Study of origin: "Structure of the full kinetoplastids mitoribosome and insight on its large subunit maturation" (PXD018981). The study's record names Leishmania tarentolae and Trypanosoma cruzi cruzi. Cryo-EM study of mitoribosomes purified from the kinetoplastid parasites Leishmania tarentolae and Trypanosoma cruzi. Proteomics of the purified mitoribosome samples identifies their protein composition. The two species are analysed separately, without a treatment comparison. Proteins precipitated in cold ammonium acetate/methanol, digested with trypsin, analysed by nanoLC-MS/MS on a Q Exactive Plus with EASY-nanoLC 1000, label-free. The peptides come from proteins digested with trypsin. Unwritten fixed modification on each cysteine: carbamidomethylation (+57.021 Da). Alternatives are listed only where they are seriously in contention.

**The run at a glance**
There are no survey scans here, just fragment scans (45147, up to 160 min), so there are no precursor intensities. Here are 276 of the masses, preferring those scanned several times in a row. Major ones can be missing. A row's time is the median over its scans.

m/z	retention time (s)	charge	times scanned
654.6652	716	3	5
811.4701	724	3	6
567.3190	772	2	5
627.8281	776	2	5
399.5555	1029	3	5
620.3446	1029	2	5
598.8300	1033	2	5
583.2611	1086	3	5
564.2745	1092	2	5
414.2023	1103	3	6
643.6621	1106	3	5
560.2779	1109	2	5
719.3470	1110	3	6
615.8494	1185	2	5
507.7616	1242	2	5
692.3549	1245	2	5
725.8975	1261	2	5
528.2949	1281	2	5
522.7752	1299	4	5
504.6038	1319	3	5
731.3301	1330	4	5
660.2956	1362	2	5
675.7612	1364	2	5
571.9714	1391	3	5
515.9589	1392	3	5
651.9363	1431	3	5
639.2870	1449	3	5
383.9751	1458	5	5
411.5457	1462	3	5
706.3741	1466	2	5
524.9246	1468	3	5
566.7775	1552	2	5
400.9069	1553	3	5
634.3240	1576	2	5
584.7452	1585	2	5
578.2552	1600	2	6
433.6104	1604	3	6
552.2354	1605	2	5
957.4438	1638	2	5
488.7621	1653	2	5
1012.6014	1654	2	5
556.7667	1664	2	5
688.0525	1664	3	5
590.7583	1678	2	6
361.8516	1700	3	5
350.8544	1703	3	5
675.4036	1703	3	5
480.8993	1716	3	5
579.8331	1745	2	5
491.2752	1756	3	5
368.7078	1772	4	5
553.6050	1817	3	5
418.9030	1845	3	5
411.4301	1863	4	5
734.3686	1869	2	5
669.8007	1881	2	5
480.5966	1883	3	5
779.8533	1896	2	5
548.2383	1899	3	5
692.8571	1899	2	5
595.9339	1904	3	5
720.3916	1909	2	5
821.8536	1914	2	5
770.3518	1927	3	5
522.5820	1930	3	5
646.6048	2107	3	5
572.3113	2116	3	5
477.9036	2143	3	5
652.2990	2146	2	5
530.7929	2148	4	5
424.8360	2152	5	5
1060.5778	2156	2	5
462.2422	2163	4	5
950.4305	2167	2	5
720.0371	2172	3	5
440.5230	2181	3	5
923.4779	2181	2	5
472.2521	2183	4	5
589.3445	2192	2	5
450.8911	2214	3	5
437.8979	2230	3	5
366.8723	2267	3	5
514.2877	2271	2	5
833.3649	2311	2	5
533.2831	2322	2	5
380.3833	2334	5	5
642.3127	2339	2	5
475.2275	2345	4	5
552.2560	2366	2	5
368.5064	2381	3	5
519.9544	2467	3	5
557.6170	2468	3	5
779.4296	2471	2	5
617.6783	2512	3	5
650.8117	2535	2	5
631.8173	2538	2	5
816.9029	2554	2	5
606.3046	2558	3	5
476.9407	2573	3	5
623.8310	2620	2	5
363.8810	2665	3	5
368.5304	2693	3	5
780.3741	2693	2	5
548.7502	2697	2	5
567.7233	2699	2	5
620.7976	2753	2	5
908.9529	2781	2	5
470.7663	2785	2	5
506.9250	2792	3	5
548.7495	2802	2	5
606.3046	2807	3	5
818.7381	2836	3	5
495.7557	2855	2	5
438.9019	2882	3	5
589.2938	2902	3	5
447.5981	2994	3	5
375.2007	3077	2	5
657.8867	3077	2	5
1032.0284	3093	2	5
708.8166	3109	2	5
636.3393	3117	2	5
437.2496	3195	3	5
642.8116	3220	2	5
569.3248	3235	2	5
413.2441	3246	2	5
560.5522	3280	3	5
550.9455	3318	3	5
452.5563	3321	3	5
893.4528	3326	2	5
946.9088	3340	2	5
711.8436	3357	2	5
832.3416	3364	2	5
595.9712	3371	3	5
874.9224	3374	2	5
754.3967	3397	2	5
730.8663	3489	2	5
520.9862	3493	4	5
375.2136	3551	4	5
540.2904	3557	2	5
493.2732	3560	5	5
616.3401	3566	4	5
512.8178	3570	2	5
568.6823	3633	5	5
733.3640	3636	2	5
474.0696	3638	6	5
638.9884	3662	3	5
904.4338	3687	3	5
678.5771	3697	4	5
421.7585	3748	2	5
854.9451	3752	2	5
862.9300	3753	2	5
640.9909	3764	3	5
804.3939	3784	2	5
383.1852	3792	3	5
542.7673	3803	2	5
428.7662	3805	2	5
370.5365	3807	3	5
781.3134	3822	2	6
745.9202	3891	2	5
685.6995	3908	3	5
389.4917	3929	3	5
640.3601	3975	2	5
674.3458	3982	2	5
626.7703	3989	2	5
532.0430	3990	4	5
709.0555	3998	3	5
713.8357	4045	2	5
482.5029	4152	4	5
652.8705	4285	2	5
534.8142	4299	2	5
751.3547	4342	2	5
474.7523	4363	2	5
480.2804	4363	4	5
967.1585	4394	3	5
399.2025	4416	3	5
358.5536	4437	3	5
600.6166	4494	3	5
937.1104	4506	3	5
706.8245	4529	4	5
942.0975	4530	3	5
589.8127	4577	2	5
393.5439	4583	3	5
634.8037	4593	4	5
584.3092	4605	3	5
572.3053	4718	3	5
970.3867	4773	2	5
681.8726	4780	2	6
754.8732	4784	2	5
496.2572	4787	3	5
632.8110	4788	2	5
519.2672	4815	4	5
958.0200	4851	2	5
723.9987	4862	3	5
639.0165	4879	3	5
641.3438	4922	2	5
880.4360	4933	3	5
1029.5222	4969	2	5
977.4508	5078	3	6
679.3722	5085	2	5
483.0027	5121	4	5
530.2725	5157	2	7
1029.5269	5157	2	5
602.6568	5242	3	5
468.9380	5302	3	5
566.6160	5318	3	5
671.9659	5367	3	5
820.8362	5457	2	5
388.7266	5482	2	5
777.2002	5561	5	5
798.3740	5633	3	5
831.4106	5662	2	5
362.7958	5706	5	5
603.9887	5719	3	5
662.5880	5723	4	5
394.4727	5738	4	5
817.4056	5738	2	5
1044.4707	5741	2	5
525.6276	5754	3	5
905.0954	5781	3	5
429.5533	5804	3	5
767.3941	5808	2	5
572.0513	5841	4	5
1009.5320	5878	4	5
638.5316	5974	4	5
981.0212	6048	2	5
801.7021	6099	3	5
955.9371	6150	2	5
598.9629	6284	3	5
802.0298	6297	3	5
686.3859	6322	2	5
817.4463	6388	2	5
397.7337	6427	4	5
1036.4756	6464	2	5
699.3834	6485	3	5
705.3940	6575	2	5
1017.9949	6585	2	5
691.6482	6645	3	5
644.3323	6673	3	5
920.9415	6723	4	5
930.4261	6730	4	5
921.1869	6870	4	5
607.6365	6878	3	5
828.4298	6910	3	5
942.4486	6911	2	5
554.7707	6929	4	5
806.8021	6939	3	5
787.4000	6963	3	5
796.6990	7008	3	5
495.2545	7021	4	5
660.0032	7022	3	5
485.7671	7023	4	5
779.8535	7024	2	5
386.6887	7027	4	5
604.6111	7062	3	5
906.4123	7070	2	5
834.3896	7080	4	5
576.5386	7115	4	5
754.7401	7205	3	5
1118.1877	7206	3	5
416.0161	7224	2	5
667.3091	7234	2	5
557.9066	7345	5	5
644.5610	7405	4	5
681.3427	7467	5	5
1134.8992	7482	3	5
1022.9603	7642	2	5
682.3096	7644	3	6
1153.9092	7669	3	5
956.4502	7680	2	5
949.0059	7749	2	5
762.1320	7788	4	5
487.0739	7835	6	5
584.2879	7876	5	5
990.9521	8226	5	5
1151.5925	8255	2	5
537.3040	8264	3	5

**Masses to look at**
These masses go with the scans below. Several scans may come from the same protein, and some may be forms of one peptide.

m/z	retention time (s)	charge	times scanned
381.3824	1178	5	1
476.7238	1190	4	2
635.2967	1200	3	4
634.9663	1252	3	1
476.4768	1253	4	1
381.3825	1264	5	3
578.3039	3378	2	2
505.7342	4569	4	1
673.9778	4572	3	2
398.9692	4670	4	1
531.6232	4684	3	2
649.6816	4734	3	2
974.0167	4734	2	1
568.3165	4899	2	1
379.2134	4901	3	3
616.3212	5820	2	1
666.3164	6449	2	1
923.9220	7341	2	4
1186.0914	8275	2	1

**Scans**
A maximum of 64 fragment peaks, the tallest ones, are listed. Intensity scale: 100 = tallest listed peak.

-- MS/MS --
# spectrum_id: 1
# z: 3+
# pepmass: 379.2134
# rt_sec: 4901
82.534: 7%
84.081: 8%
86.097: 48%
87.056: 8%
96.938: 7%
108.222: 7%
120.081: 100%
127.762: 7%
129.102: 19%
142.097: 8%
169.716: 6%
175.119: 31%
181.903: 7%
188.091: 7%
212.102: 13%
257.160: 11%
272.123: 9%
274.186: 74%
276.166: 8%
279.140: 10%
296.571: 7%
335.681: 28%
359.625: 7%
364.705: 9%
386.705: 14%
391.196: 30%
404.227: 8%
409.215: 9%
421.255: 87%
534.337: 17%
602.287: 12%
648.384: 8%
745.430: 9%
Peak annotations: 175.119 y1 | 274.186 y2 | 421.255 y3 | 534.337 y4 | 648.384 y5 | 745.430 y6 | 276.166 b2 | 391.196 b3 | 602.287 b5 | 257.160 y2-17 | 404.227 y3-17 | 364.705 y6-17^2 | 212.102 int. PN | 84.081 imm K-17 | 86.097 imm L/I | 87.056 imm N | 120.081 imm F
Candidates:
1. FKDPNLFVR (99%)

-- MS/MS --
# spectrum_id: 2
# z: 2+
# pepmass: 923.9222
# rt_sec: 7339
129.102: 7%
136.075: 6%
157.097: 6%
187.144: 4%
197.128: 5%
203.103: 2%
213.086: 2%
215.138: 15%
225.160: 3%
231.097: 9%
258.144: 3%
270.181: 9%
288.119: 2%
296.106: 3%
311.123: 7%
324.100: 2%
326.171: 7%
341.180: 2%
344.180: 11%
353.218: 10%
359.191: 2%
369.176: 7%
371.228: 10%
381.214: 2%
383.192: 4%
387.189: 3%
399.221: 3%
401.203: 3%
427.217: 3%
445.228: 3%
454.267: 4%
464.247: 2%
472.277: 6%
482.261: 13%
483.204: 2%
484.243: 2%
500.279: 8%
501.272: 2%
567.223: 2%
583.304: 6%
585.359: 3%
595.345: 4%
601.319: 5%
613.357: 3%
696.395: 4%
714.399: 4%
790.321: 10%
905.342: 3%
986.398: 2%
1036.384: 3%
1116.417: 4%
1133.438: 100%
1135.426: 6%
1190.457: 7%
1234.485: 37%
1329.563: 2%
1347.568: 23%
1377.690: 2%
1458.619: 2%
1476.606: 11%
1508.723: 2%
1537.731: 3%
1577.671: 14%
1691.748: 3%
Peak annotations: 311.123 y2 | 790.321 y5 | 905.342 y6 | 1036.384 y7 | 1133.438 y8 | 567.223 y8^2 | 1234.485 y9 | 1347.568 y10 | 1476.606 y11 | 1577.671 y12 | 157.097 b2 | 270.181 b3 | 371.228 b4 | 613.357 b6 | 714.399 b7 | 1116.417 y8-17 | 1329.563 y10-18 | 1458.619 y11-18 | 353.218 b4-18 | 482.261 b5-18 | 595.345 b6-18 | 696.395 b7-18 | 129.102 a2 | 585.359 a6 | 187.144 int. IT-28 | 197.128 int. IT-18 | 203.103 int. TE-28 | 213.086 int. TE-18 | 215.138 int. IT | 231.097 int. TE | 296.106 int. YC-28 | 324.100 int. YC | 326.171 int. ITE-18 | 344.180 int. ITE | 445.228 int. TELT | 136.075 imm Y
Candidates:
1. GVITELTPMDRYCYE (99%)

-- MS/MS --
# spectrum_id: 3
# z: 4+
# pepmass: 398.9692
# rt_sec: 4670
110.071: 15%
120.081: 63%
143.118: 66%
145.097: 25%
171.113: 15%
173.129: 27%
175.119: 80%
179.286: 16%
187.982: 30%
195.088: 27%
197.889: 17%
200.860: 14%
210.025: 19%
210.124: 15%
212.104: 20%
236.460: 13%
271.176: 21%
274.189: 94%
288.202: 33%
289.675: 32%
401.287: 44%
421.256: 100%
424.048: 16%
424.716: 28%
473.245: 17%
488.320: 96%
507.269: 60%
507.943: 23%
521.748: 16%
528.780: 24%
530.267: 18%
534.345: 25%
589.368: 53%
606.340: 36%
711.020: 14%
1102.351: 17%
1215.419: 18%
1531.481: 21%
Compared with scan 1, the neutral mass is about 457.23 Da heavier. Recurring here: scan 1's y1, y2, y3 and y4.
Peak annotations: 175.119 y1 | 274.189 y2 | 421.256 y3 | 534.345 y4 | 507.943 y12^3 | 424.716 b7^2 | 473.245 b8^2 | 530.267 b9^2 | 521.748 b9-17^2 | 145.097 a2 | 120.081 imm F
Candidates:
1. ATERFKDPNLFVR (99%)
Looks chimeric with: GIGHAAVTSILR (3+), giving 171.113 b2 | 288.202 y2 | 401.287 y3 | 488.320 y4 | 507.269 b6 | 589.368 y5 | 606.340 b7

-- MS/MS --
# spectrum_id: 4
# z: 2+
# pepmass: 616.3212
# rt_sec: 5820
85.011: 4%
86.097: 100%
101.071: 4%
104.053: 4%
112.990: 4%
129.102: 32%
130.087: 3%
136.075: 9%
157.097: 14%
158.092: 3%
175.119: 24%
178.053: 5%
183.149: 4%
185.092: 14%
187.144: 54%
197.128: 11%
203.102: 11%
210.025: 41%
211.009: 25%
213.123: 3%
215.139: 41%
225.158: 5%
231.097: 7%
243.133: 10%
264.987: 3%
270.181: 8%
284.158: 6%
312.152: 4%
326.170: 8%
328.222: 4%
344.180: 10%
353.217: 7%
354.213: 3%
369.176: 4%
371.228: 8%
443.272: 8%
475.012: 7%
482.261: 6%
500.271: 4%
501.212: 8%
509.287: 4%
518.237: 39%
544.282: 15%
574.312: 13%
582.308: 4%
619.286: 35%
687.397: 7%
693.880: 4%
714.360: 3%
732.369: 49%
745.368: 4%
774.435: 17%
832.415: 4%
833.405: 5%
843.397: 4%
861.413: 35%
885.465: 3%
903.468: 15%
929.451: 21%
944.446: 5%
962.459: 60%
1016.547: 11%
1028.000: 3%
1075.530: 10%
Compared with scan 2, the neutral mass is about 615.20 Da lighter. The peaks in common include scan 2's b2, b3 and b4. Shifted by that mass: that scan's y5 to 175.119 (y1 here), y8 to 518.237 (y4 here), y9 to 619.286 (y5 here), y10 to 732.369 (y6 here), y11 to 861.413 (y7 here).
Peak annotations: 175.119 y1 | 518.237 y4 | 619.286 y5 | 732.369 y6 | 861.413 y7 | 962.459 y8 | 157.097 b2 | 270.181 b3 | 371.228 b4 | 500.271 b5 | 158.092 y1-17 | 501.212 y4-17 | 714.360 y6-18 | 843.397 y7-18 | 944.446 y8-18 | 353.217 b4-18 | 482.261 b5-18 | 129.102 a2 | 187.144 int. IT-28 | 197.128 int. IT-18 | 203.102 int. TE-28 | 215.139 int. IT | 231.097 int. TE | 243.133 int. EL | 326.170 int. ITE-18 | 344.180 int. ITE | 86.097 imm L/I | 104.053 imm M
Candidates:
1. GVITELTPMDR (99%)

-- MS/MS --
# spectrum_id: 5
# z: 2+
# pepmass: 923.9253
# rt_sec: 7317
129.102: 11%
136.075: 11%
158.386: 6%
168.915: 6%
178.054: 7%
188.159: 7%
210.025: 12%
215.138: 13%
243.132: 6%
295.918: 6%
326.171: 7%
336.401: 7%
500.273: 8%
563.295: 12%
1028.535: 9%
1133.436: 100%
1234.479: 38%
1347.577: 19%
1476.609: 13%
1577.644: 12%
The same precursor as scan 2 and at about the same time. The peaks in common include scan 2's y8, y9, y10, y11 and y12.
Peak annotations: 1133.436 y8 | 1234.479 y9 | 1347.577 y10 | 1476.609 y11 | 1577.644 y12 | 500.273 b5 | 129.102 a2 | 215.138 int. IT | 243.132 int. EL | 136.075 imm Y
Candidates:
1. GVITELTPMDRYCYE (90%)

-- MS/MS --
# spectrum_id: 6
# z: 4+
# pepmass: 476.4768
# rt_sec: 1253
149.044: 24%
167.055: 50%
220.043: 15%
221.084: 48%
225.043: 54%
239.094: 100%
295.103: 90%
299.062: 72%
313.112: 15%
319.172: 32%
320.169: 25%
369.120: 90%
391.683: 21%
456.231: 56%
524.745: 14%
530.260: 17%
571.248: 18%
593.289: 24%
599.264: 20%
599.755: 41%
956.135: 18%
Peak annotations: 319.172 y3 | 456.231 y4 | 593.289 y5 | 599.264 b11^2
Candidates:
1. RGTQSHNNNMGLHHSGR (90%)

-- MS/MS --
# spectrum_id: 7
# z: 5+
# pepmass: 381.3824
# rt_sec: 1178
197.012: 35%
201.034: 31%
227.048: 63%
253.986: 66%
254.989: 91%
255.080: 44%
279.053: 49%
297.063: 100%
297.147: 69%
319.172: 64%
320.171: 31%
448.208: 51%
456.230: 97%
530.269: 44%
Peak annotations: 319.172 y3 | 456.230 y4 | 297.147 y5^2 | 530.269 b5 | 448.208 b8^2
Candidates:
1. RGTQSHNNNMGLHHSGR (90%)

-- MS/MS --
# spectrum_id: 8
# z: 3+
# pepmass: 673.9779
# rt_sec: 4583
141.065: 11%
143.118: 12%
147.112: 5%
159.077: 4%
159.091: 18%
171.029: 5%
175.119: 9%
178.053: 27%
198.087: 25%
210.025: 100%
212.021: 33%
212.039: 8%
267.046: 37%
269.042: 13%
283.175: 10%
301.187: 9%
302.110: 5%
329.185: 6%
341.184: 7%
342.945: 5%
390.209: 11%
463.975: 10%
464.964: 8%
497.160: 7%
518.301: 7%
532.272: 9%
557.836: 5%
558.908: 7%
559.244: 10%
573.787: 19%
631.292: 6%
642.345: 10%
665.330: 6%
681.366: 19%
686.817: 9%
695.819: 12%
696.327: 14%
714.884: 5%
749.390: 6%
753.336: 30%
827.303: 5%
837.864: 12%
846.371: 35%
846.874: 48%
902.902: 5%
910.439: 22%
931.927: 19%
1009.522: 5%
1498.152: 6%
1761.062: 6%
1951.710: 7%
Peak annotations: 175.119 y1 | 390.209 y3 | 518.301 y4 | 681.366 y5 | 341.184 y5^2 | 910.439 y7 | 1009.522 y8 | 573.787 y9^2 | 631.292 y10^2 | 695.819 y11^2 | 753.336 y12^2 | 846.371 y13^2 | 902.902 y14^2 | 159.077 b2 | 329.185 b4 | 686.817 y11-18^2 | 837.864 y13-17^2 | 141.065 b2-18 | 198.087 b3-18 | 301.187 a4 | 497.160 int. DEDH | 159.091 imm W | 696.327 y11^2 isotope | 846.874 y13^2 isotope
Candidates:
1. GTGLWDEDHVNDYKTNR (99%)

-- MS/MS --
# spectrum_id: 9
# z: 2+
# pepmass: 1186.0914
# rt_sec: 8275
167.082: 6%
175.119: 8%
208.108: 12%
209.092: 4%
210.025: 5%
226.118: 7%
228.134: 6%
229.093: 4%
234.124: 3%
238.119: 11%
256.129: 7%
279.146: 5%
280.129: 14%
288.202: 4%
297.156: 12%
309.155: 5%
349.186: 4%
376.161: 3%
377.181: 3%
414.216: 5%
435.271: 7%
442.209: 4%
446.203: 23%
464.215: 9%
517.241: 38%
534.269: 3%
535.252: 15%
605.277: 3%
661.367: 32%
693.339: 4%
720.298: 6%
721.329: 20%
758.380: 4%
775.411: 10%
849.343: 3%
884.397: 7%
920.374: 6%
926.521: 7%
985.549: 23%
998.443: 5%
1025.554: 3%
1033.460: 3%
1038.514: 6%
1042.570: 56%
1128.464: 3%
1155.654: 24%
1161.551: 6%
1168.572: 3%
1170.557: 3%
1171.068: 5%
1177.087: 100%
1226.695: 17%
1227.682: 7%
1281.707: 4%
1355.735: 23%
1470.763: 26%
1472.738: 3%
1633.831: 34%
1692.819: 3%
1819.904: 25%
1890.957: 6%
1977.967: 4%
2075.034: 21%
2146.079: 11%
Peak annotations: 175.119 y1 | 288.202 y2 | 435.271 y3 | 661.367 y5 | 775.411 y6 | 985.549 y8 | 1042.570 y9 | 1155.654 y10 | 1226.695 y11 | 1355.735 y12 | 1470.763 y13 | 1633.831 y14 | 1819.904 y15 | 1890.957 y16 | 1977.967 y17 | 2075.034 y18 | 2146.079 y19 | 226.118 b2 | 297.156 b3 | 758.380 y6-17 | 208.108 b2-18 | 209.092 b2-17 | 279.146 b3-18 | 280.129 b3-17 | 377.181 b4-17 | 464.215 b5-17 | 534.269 b6-18 | 535.252 b6-17 | 721.329 b7-17 | 884.397 b8-17 | 998.443 b9-18 | 1128.464 b10-17 | 1692.819 b16-18 | 1177.087 precursor-18^2 | 228.134 int. LN | 238.119 int. APS-18 | 256.129 int. APS | 442.209 int. PSAW | 605.277 int. PSAWY | 720.298 int. PSAWYD
Candidates:
1. QPAPSAWYDEALGPLNPEFLR (99%)

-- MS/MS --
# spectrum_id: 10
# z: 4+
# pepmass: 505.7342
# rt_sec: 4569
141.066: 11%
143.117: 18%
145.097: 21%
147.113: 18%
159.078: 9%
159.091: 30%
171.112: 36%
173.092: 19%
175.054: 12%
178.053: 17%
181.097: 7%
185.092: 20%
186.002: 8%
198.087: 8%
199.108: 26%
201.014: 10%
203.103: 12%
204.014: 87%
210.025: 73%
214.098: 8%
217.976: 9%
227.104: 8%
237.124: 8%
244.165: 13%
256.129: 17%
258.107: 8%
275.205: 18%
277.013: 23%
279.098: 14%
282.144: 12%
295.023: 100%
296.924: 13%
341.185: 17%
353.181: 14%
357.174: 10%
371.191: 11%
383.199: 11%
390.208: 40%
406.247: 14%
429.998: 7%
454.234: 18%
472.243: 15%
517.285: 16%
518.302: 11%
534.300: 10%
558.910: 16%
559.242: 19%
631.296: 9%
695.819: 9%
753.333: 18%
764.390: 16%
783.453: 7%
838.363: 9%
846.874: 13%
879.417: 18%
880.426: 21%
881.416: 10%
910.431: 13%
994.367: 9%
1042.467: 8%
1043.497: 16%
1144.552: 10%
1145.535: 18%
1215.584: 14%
The same neutral mass as scan 8, at another charge and at about the same time. Shared peaks include that scan's b2, y3, y4, y5^2, y7, y10^2, y11^2 and y12^2.
Peak annotations: 390.208 y3 | 518.302 y4 | 341.185 y5^2 | 910.431 y7 | 631.296 y10^2 | 695.819 y11^2 | 753.333 y12^2 | 159.078 b2 | 141.066 b2-18 | 198.087 b3-18 | 159.091 imm W
Candidates:
1. GTGLWDEDHVNDYKTNR (99%)

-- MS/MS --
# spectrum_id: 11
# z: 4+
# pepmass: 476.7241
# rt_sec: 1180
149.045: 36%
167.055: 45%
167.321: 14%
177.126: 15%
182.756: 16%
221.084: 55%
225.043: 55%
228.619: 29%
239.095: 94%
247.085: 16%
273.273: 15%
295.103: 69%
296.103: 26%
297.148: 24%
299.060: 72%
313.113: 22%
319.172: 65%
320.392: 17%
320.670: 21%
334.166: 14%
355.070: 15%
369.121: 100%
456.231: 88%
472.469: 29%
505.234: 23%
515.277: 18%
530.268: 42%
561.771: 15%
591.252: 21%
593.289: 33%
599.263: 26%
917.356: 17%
Peak annotations: 319.172 y3 | 456.231 y4 | 228.619 y4^2 | 593.289 y5 | 297.148 y5^2 | 561.771 y10^2 | 530.268 b5 | 334.166 b6^2 | 505.234 b9^2 | 599.263 b11^2
Candidates:
1. RGTQSHNNNMGLHHSGR selected as M+1 (60%)
2. RGTQSHNNN[Deamidated]MGLHHSGR (15%)
3. RGTQSHN[Deamidated]NNMGLHHSGR (10%)

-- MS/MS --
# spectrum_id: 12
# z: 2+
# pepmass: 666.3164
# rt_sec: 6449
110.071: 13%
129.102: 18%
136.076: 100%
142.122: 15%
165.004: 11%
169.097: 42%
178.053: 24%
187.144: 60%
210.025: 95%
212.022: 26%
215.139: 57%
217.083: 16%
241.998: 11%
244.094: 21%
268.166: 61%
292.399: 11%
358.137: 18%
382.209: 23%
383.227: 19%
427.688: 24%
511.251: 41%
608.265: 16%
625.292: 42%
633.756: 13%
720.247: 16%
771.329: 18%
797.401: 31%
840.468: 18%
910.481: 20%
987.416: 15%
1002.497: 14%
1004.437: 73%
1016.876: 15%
Peak annotations: none
Candidates: unknown

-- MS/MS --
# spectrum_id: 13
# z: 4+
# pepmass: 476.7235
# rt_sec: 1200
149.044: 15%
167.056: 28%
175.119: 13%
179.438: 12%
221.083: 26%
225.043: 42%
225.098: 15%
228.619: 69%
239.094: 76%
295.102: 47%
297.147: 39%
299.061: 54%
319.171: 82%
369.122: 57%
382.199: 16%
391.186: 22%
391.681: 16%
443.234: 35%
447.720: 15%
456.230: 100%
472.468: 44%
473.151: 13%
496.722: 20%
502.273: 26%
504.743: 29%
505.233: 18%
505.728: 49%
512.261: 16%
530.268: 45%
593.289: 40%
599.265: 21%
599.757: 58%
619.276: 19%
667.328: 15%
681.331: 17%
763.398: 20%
Peak annotations: 175.119 y1 | 319.171 y3 | 456.230 y4 | 228.619 y4^2 | 593.289 y5 | 297.147 y5^2 | 763.398 y7 | 382.199 y7^2 | 447.720 y8^2 | 504.743 y9^2 | 619.276 y11^2 | 443.234 b4 | 530.268 b5 | 667.328 b6 | 391.186 b7^2 | 505.728 b9^2 | 599.757 b11^2 | 512.261 b5-18 | 496.722 b9-18^2 | 502.273 a5 | 472.468 precursor-17^4 | 225.098 int. SH
Candidates:
1. RGTQSHNN[Deamidated]NMGLHHSGR (35%)
2. RGTQSHNNN[Deamidated]MGLHHSGR (35%)
3. RGTQSHN[Deamidated]NNMGLHHSGR (30%)

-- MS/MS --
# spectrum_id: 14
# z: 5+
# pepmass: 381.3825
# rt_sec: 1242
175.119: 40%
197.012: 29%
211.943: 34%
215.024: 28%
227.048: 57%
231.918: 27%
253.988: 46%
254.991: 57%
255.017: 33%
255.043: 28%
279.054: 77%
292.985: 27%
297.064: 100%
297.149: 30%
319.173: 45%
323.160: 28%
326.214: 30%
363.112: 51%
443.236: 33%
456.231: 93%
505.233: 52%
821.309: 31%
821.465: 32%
Same precursor as scan 7. Recurring here: scan 7's y3, y4 and y5^2.
Peak annotations: 175.119 y1 | 319.173 y3 | 456.231 y4 | 297.149 y5^2 | 443.236 b4 | 505.233 b9^2
Candidates:
1. RGTQSHNNNMGLHHSGR (90%)

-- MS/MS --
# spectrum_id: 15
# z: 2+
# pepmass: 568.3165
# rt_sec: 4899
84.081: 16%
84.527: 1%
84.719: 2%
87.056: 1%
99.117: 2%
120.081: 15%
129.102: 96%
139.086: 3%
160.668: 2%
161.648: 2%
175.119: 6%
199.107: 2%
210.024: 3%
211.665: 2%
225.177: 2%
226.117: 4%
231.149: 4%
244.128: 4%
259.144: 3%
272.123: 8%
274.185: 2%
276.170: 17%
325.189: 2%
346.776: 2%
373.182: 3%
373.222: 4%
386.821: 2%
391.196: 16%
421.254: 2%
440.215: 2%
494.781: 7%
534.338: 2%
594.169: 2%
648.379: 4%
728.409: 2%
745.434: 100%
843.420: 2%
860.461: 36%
The same neutral mass as scan 1, in a different charge state and at about the same time. Shared peaks include that scan's b2, b3, y1, y2, y3, y4, y5 and y6.
Peak annotations: 175.119 y1 | 274.185 y2 | 421.254 y3 | 534.338 y4 | 648.379 y5 | 745.434 y6 | 373.222 y6^2 | 860.461 y7 | 494.781 y8^2 | 276.170 b2 | 391.196 b3 | 728.409 y6-17 | 259.144 b2-17 | 373.182 b3-18 | 244.128 int. KD | 325.189 int. PNL | 440.215 int. DPNL | 84.081 imm K-17 | 87.056 imm N | 120.081 imm F
Candidates:
1. FKDPNLFVR (99%)

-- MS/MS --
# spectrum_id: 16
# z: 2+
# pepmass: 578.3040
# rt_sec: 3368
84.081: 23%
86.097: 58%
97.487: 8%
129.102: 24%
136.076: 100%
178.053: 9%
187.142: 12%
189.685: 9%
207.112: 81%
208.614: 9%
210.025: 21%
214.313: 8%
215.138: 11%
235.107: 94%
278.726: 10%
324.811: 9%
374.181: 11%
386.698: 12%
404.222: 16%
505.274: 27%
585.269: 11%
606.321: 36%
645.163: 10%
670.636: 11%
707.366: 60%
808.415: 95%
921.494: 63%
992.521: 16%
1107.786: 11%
Peak annotations: 404.222 y4 | 505.274 y5 | 606.321 y6 | 707.366 y7 | 808.415 y8 | 921.494 y9 | 992.521 y10 | 235.107 b2 | 207.112 a2 | 187.142 int. LT-28 | 215.138 int. LT | 86.097 imm L/I | 136.076 imm Y
Candidates:
1. YALTTTTGATR (99%)

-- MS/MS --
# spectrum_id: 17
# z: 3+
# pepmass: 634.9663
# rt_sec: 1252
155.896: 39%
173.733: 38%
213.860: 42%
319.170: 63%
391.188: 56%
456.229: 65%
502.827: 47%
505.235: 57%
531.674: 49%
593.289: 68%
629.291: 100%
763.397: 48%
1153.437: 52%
The same neutral mass as scan 14, at another charge and at about the same time. The peaks in common include scan 14's b9^2, y3 and y4.
Peak annotations: 319.170 y3 | 456.229 y4 | 593.289 y5 | 763.397 y7 | 391.188 b7^2 | 505.235 b9^2 | 629.291 precursor-17^3
Candidates:
1. RGTQSHNNNMGLHHSGR (90%)

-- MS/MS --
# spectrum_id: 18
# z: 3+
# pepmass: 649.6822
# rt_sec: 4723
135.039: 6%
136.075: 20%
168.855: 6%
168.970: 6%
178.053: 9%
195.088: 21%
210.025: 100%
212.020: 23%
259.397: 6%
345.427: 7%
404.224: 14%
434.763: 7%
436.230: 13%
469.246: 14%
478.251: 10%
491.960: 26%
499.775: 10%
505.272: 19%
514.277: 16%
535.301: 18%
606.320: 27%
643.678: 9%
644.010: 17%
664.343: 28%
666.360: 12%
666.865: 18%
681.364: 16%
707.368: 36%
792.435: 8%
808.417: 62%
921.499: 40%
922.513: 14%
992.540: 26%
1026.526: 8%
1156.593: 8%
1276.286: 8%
Compared with scan 16, this peptide measures about 791.43 Da heavier. The peaks in common include that scan's y4, y5, y6, y7, y8, y9 and y10. Shifted by that mass: that scan's b2 to 1026.526 (b9 here).
Peak annotations: 404.224 y4 | 505.272 y5 | 606.320 y6 | 707.368 y7 | 808.417 y8 | 921.499 y9 | 992.540 y10 | 195.088 b2 | 436.230 b4 | 535.301 b5 | 664.343 b6 | 792.435 b7 | 478.251 b8^2 | 1026.526 b9 | 469.246 b8-18^2 | 643.678 precursor-18^3 | 644.010 precursor-17^3 | 136.075 imm Y
Candidates:
1. HGLQVEKYALTTTTGATR (99%)

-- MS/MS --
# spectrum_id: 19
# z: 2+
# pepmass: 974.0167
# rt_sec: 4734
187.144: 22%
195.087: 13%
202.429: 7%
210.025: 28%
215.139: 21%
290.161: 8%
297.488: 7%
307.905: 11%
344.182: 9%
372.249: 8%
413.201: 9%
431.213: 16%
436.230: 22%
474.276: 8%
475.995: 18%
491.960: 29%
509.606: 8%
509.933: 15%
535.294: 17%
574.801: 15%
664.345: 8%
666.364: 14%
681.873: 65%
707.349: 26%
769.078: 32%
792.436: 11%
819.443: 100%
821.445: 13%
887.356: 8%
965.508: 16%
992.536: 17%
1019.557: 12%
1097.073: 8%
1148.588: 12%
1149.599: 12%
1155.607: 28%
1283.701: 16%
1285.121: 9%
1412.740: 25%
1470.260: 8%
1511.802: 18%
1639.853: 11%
The same neutral mass as scan 18, in a different charge state and at about the same time. Recurring here: that scan's b2, b4, b5, b6, b7 and y10.
Peak annotations: 992.536 y10 | 1155.607 y11 | 1283.701 y12 | 1412.740 y13 | 1511.802 y14 | 1639.853 y15 | 195.087 b2 | 436.230 b4 | 535.294 b5 | 664.345 b6 | 792.436 b7 | 290.161 b3-18 | 965.508 precursor-17^2
Candidates:
1. HGLQVEKYALTTTTGATR (90%)

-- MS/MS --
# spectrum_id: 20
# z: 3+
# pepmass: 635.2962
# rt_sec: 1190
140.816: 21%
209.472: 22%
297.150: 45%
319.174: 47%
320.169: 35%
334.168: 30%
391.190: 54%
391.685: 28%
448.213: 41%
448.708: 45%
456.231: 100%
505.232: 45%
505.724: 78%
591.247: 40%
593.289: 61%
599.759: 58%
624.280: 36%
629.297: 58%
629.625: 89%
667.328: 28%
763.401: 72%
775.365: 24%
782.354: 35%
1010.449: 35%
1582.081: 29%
Against scan 6, this peptide measures about 0.99 Da heavier. Shared peaks include scan 6's y3, y4 and y5. Shifted by that mass, divided by the ion's charge: that scan's b11^2 to 599.759.
Peak annotations: 319.174 y3 | 456.231 y4 | 593.289 y5 | 297.150 y5^2 | 763.401 y7 | 667.328 b6 | 334.168 b6^2 | 782.354 b7 | 391.685 b7^2 | 448.708 b8^2 | 1010.449 b9 | 505.724 b9^2 | 599.759 b11^2 | 591.247 b11-17^2 | 629.297 precursor-18^3 | 629.625 precursor-17^3
Candidates:
1. RGTQSHN[Deamidated]NNMGLHHSGR (65%)
2. RGTQSHNNN[Deamidated]MGLHHSGR (25%)
3. RGTQSHNN[Deamidated]NMGLHHSGR (5%)

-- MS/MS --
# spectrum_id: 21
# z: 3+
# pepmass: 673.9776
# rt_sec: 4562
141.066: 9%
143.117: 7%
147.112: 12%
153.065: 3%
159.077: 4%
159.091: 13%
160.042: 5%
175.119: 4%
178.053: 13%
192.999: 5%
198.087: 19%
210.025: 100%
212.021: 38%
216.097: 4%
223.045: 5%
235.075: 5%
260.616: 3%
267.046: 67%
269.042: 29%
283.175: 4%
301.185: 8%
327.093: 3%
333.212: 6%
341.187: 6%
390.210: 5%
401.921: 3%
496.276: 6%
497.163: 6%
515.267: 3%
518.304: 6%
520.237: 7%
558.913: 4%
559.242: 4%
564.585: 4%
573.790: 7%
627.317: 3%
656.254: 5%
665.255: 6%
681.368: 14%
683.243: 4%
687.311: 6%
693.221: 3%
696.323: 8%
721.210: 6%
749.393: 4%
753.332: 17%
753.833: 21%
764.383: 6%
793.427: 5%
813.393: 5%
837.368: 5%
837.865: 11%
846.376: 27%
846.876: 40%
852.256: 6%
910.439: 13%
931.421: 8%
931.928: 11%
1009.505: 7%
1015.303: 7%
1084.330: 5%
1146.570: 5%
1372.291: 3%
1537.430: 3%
The same precursor as scan 8 and at about the same time. Shared peaks include that scan's y4, y5, y5^2, y7, y8, y9^2, y12^2 and y13^2.
Peak annotations: 175.119 y1 | 390.210 y3 | 518.304 y4 | 681.368 y5 | 341.187 y5^2 | 910.439 y7 | 1009.505 y8 | 1146.570 y9 | 573.790 y9^2 | 753.332 y12^2 | 846.376 y13^2 | 931.421 y15^2 | 159.077 b2 | 216.097 b3 | 515.267 b5 | 687.311 y11-17^2 | 837.368 y13-18^2 | 837.865 y13-17^2 | 141.066 b2-18 | 198.087 b3-18 | 497.163 int. DEDH | 159.091 imm W | 753.833 y12^2 isotope | 846.876 y13^2 isotope | 931.928 y15^2 isotope
Candidates:
1. GTGLWDEDHVNDYKTNR (99%)

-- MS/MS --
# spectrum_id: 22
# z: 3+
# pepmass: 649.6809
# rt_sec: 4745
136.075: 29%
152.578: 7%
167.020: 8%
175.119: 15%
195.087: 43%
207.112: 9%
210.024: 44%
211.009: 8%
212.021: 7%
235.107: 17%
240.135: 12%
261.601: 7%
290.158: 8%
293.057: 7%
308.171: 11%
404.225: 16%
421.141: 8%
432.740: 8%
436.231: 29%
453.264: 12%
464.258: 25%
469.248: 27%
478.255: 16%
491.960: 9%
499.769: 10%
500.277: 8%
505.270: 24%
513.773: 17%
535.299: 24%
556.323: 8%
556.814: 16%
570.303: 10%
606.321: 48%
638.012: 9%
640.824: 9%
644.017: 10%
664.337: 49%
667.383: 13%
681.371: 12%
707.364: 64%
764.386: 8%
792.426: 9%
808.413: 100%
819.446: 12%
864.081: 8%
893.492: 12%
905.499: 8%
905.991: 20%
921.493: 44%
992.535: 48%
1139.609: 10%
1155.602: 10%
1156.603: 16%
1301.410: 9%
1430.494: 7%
Same neutral mass as scan 19, at another charge and at about the same time. The peaks in common include that scan's b2, b4, b5, b6, b7, y10 and y11.
Peak annotations: 175.119 y1 | 404.225 y4 | 505.270 y5 | 606.321 y6 | 707.364 y7 | 808.413 y8 | 921.493 y9 | 992.535 y10 | 1155.602 y11 | 905.499 y17^2 | 195.087 b2 | 308.171 b3 | 436.231 b4 | 535.299 b5 | 664.337 b6 | 792.426 b7 | 478.255 b8^2 | 513.773 b9^2 | 1139.609 b10 | 570.303 b10^2 | 290.158 b3-18 | 469.248 b8-18^2 | 644.017 precursor-17^3 | 207.112 int. YA-28 | 235.107 int. YA | 136.075 imm Y
Candidates:
1. HGLQVEKYALTTTTGATR (99%)

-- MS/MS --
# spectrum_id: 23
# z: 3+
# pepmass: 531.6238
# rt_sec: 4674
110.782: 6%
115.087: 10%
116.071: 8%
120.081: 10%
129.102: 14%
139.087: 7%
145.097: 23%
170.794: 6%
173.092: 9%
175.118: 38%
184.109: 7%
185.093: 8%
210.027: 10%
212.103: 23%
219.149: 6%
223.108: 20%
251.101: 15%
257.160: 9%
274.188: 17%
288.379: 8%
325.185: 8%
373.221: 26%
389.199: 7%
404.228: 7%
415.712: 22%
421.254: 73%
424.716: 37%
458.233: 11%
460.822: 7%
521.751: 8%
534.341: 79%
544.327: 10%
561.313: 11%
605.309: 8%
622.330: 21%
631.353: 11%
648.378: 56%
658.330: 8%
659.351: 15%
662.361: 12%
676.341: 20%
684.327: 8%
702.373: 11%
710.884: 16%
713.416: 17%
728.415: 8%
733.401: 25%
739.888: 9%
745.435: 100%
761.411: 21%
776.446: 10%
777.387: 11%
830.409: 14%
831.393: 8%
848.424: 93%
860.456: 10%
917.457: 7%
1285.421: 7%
Same neutral mass as scan 3, at another charge and at about the same time. Recurring here: scan 3's b7^2, y1, y2, y3 and y4.
Peak annotations: 175.118 y1 | 274.188 y2 | 421.254 y3 | 534.341 y4 | 648.378 y5 | 745.435 y6 | 373.221 y6^2 | 860.456 y7 | 710.884 y11^2 | 761.411 y12^2 | 173.092 b2 | 458.233 b4 | 605.309 b5 | 733.401 b6 | 848.424 b7 | 424.716 b7^2 | 257.160 y2-17 | 404.228 y3-17 | 631.353 y5-17 | 728.415 y6-17 | 702.373 y11-17^2 | 830.409 b7-18 | 831.393 b7-17 | 415.712 b7-18^2 | 521.751 b9-17^2 | 145.097 a2 | 184.109 int. PN-28 | 212.103 int. PN | 325.185 int. PNL | 561.313 int. ERFK | 120.081 imm F
Candidates:
1. ATERFKDPNLFVR (99%)

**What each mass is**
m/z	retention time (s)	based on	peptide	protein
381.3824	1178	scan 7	RGTQSHNNNMGLHHSGR	Uncharacterized protein (A0A7J6XXK5)
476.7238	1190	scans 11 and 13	RGTQSHNNNMGLHHSGR selected as M+1 (uncertain)	Uncharacterized protein (A0A7J6XXK5)
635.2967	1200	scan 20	RGTQSHN[Deamidated]NNMGLHHSGR (site uncertain)	Uncharacterized protein (A0A7J6XXK5)
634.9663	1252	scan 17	RGTQSHNNNMGLHHSGR	Uncharacterized protein (A0A7J6XXK5)
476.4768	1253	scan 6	RGTQSHNNNMGLHHSGR	Uncharacterized protein (A0A7J6XXK5)
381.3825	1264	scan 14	RGTQSHNNNMGLHHSGR	Uncharacterized protein (A0A7J6XXK5)
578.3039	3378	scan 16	YALTTTTGATR	Uncharacterized protein (A0A7J6XXK5)
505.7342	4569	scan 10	GTGLWDEDHVNDYKTNR	Uncharacterized protein (A0A7J6XXK5)
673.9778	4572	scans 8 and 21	GTGLWDEDHVNDYKTNR	Uncharacterized protein (A0A7J6XXK5)
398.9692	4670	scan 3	ATERFKDPNLFVR	Uncharacterized protein (A0A2V2X1D8)
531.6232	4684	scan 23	ATERFKDPNLFVR	Uncharacterized protein (A0A2V2X1D8)
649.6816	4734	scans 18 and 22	HGLQVEKYALTTTTGATR	Uncharacterized protein (A0A7J6XXK5)
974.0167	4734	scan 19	HGLQVEKYALTTTTGATR	Uncharacterized protein (A0A7J6XXK5)
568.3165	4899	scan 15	FKDPNLFVR	Uncharacterized protein (A0A2V2X1D8)
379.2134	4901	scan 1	FKDPNLFVR	Uncharacterized protein (A0A2V2X1D8)
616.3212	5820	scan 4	GVITELTPMDR	Uncharacterized protein (A0A2V2X1D8)
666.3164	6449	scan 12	not assigned	-
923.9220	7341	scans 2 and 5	GVITELTPMDRYCYE	Uncharacterized protein (A0A2V2X1D8)
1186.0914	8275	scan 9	QPAPSAWYDEALGPLNPEFLR	Uncharacterized protein (A0A7J6XXK5)

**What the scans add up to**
- Scans 1, 2, 3, 4, 5, 15 and 23: 4 peptides of Uncharacterized protein (C3747_37g43, A0A2V2X1D8, Trypanosoma cruzi). These scans cover residues 158-185 of its 185 residues.
- Scans 6, 7, 8, 9, 10, 11, 13, 14, 16, 17, 18, 19, 20, 21 and 22: 5 peptides of Uncharacterized protein (ECC02_007868, A0A7J6XXK5, Trypanosoma cruzi). These scans cover residues 51-67, 94-110, 120-137 and 166-186 of its 226 residues.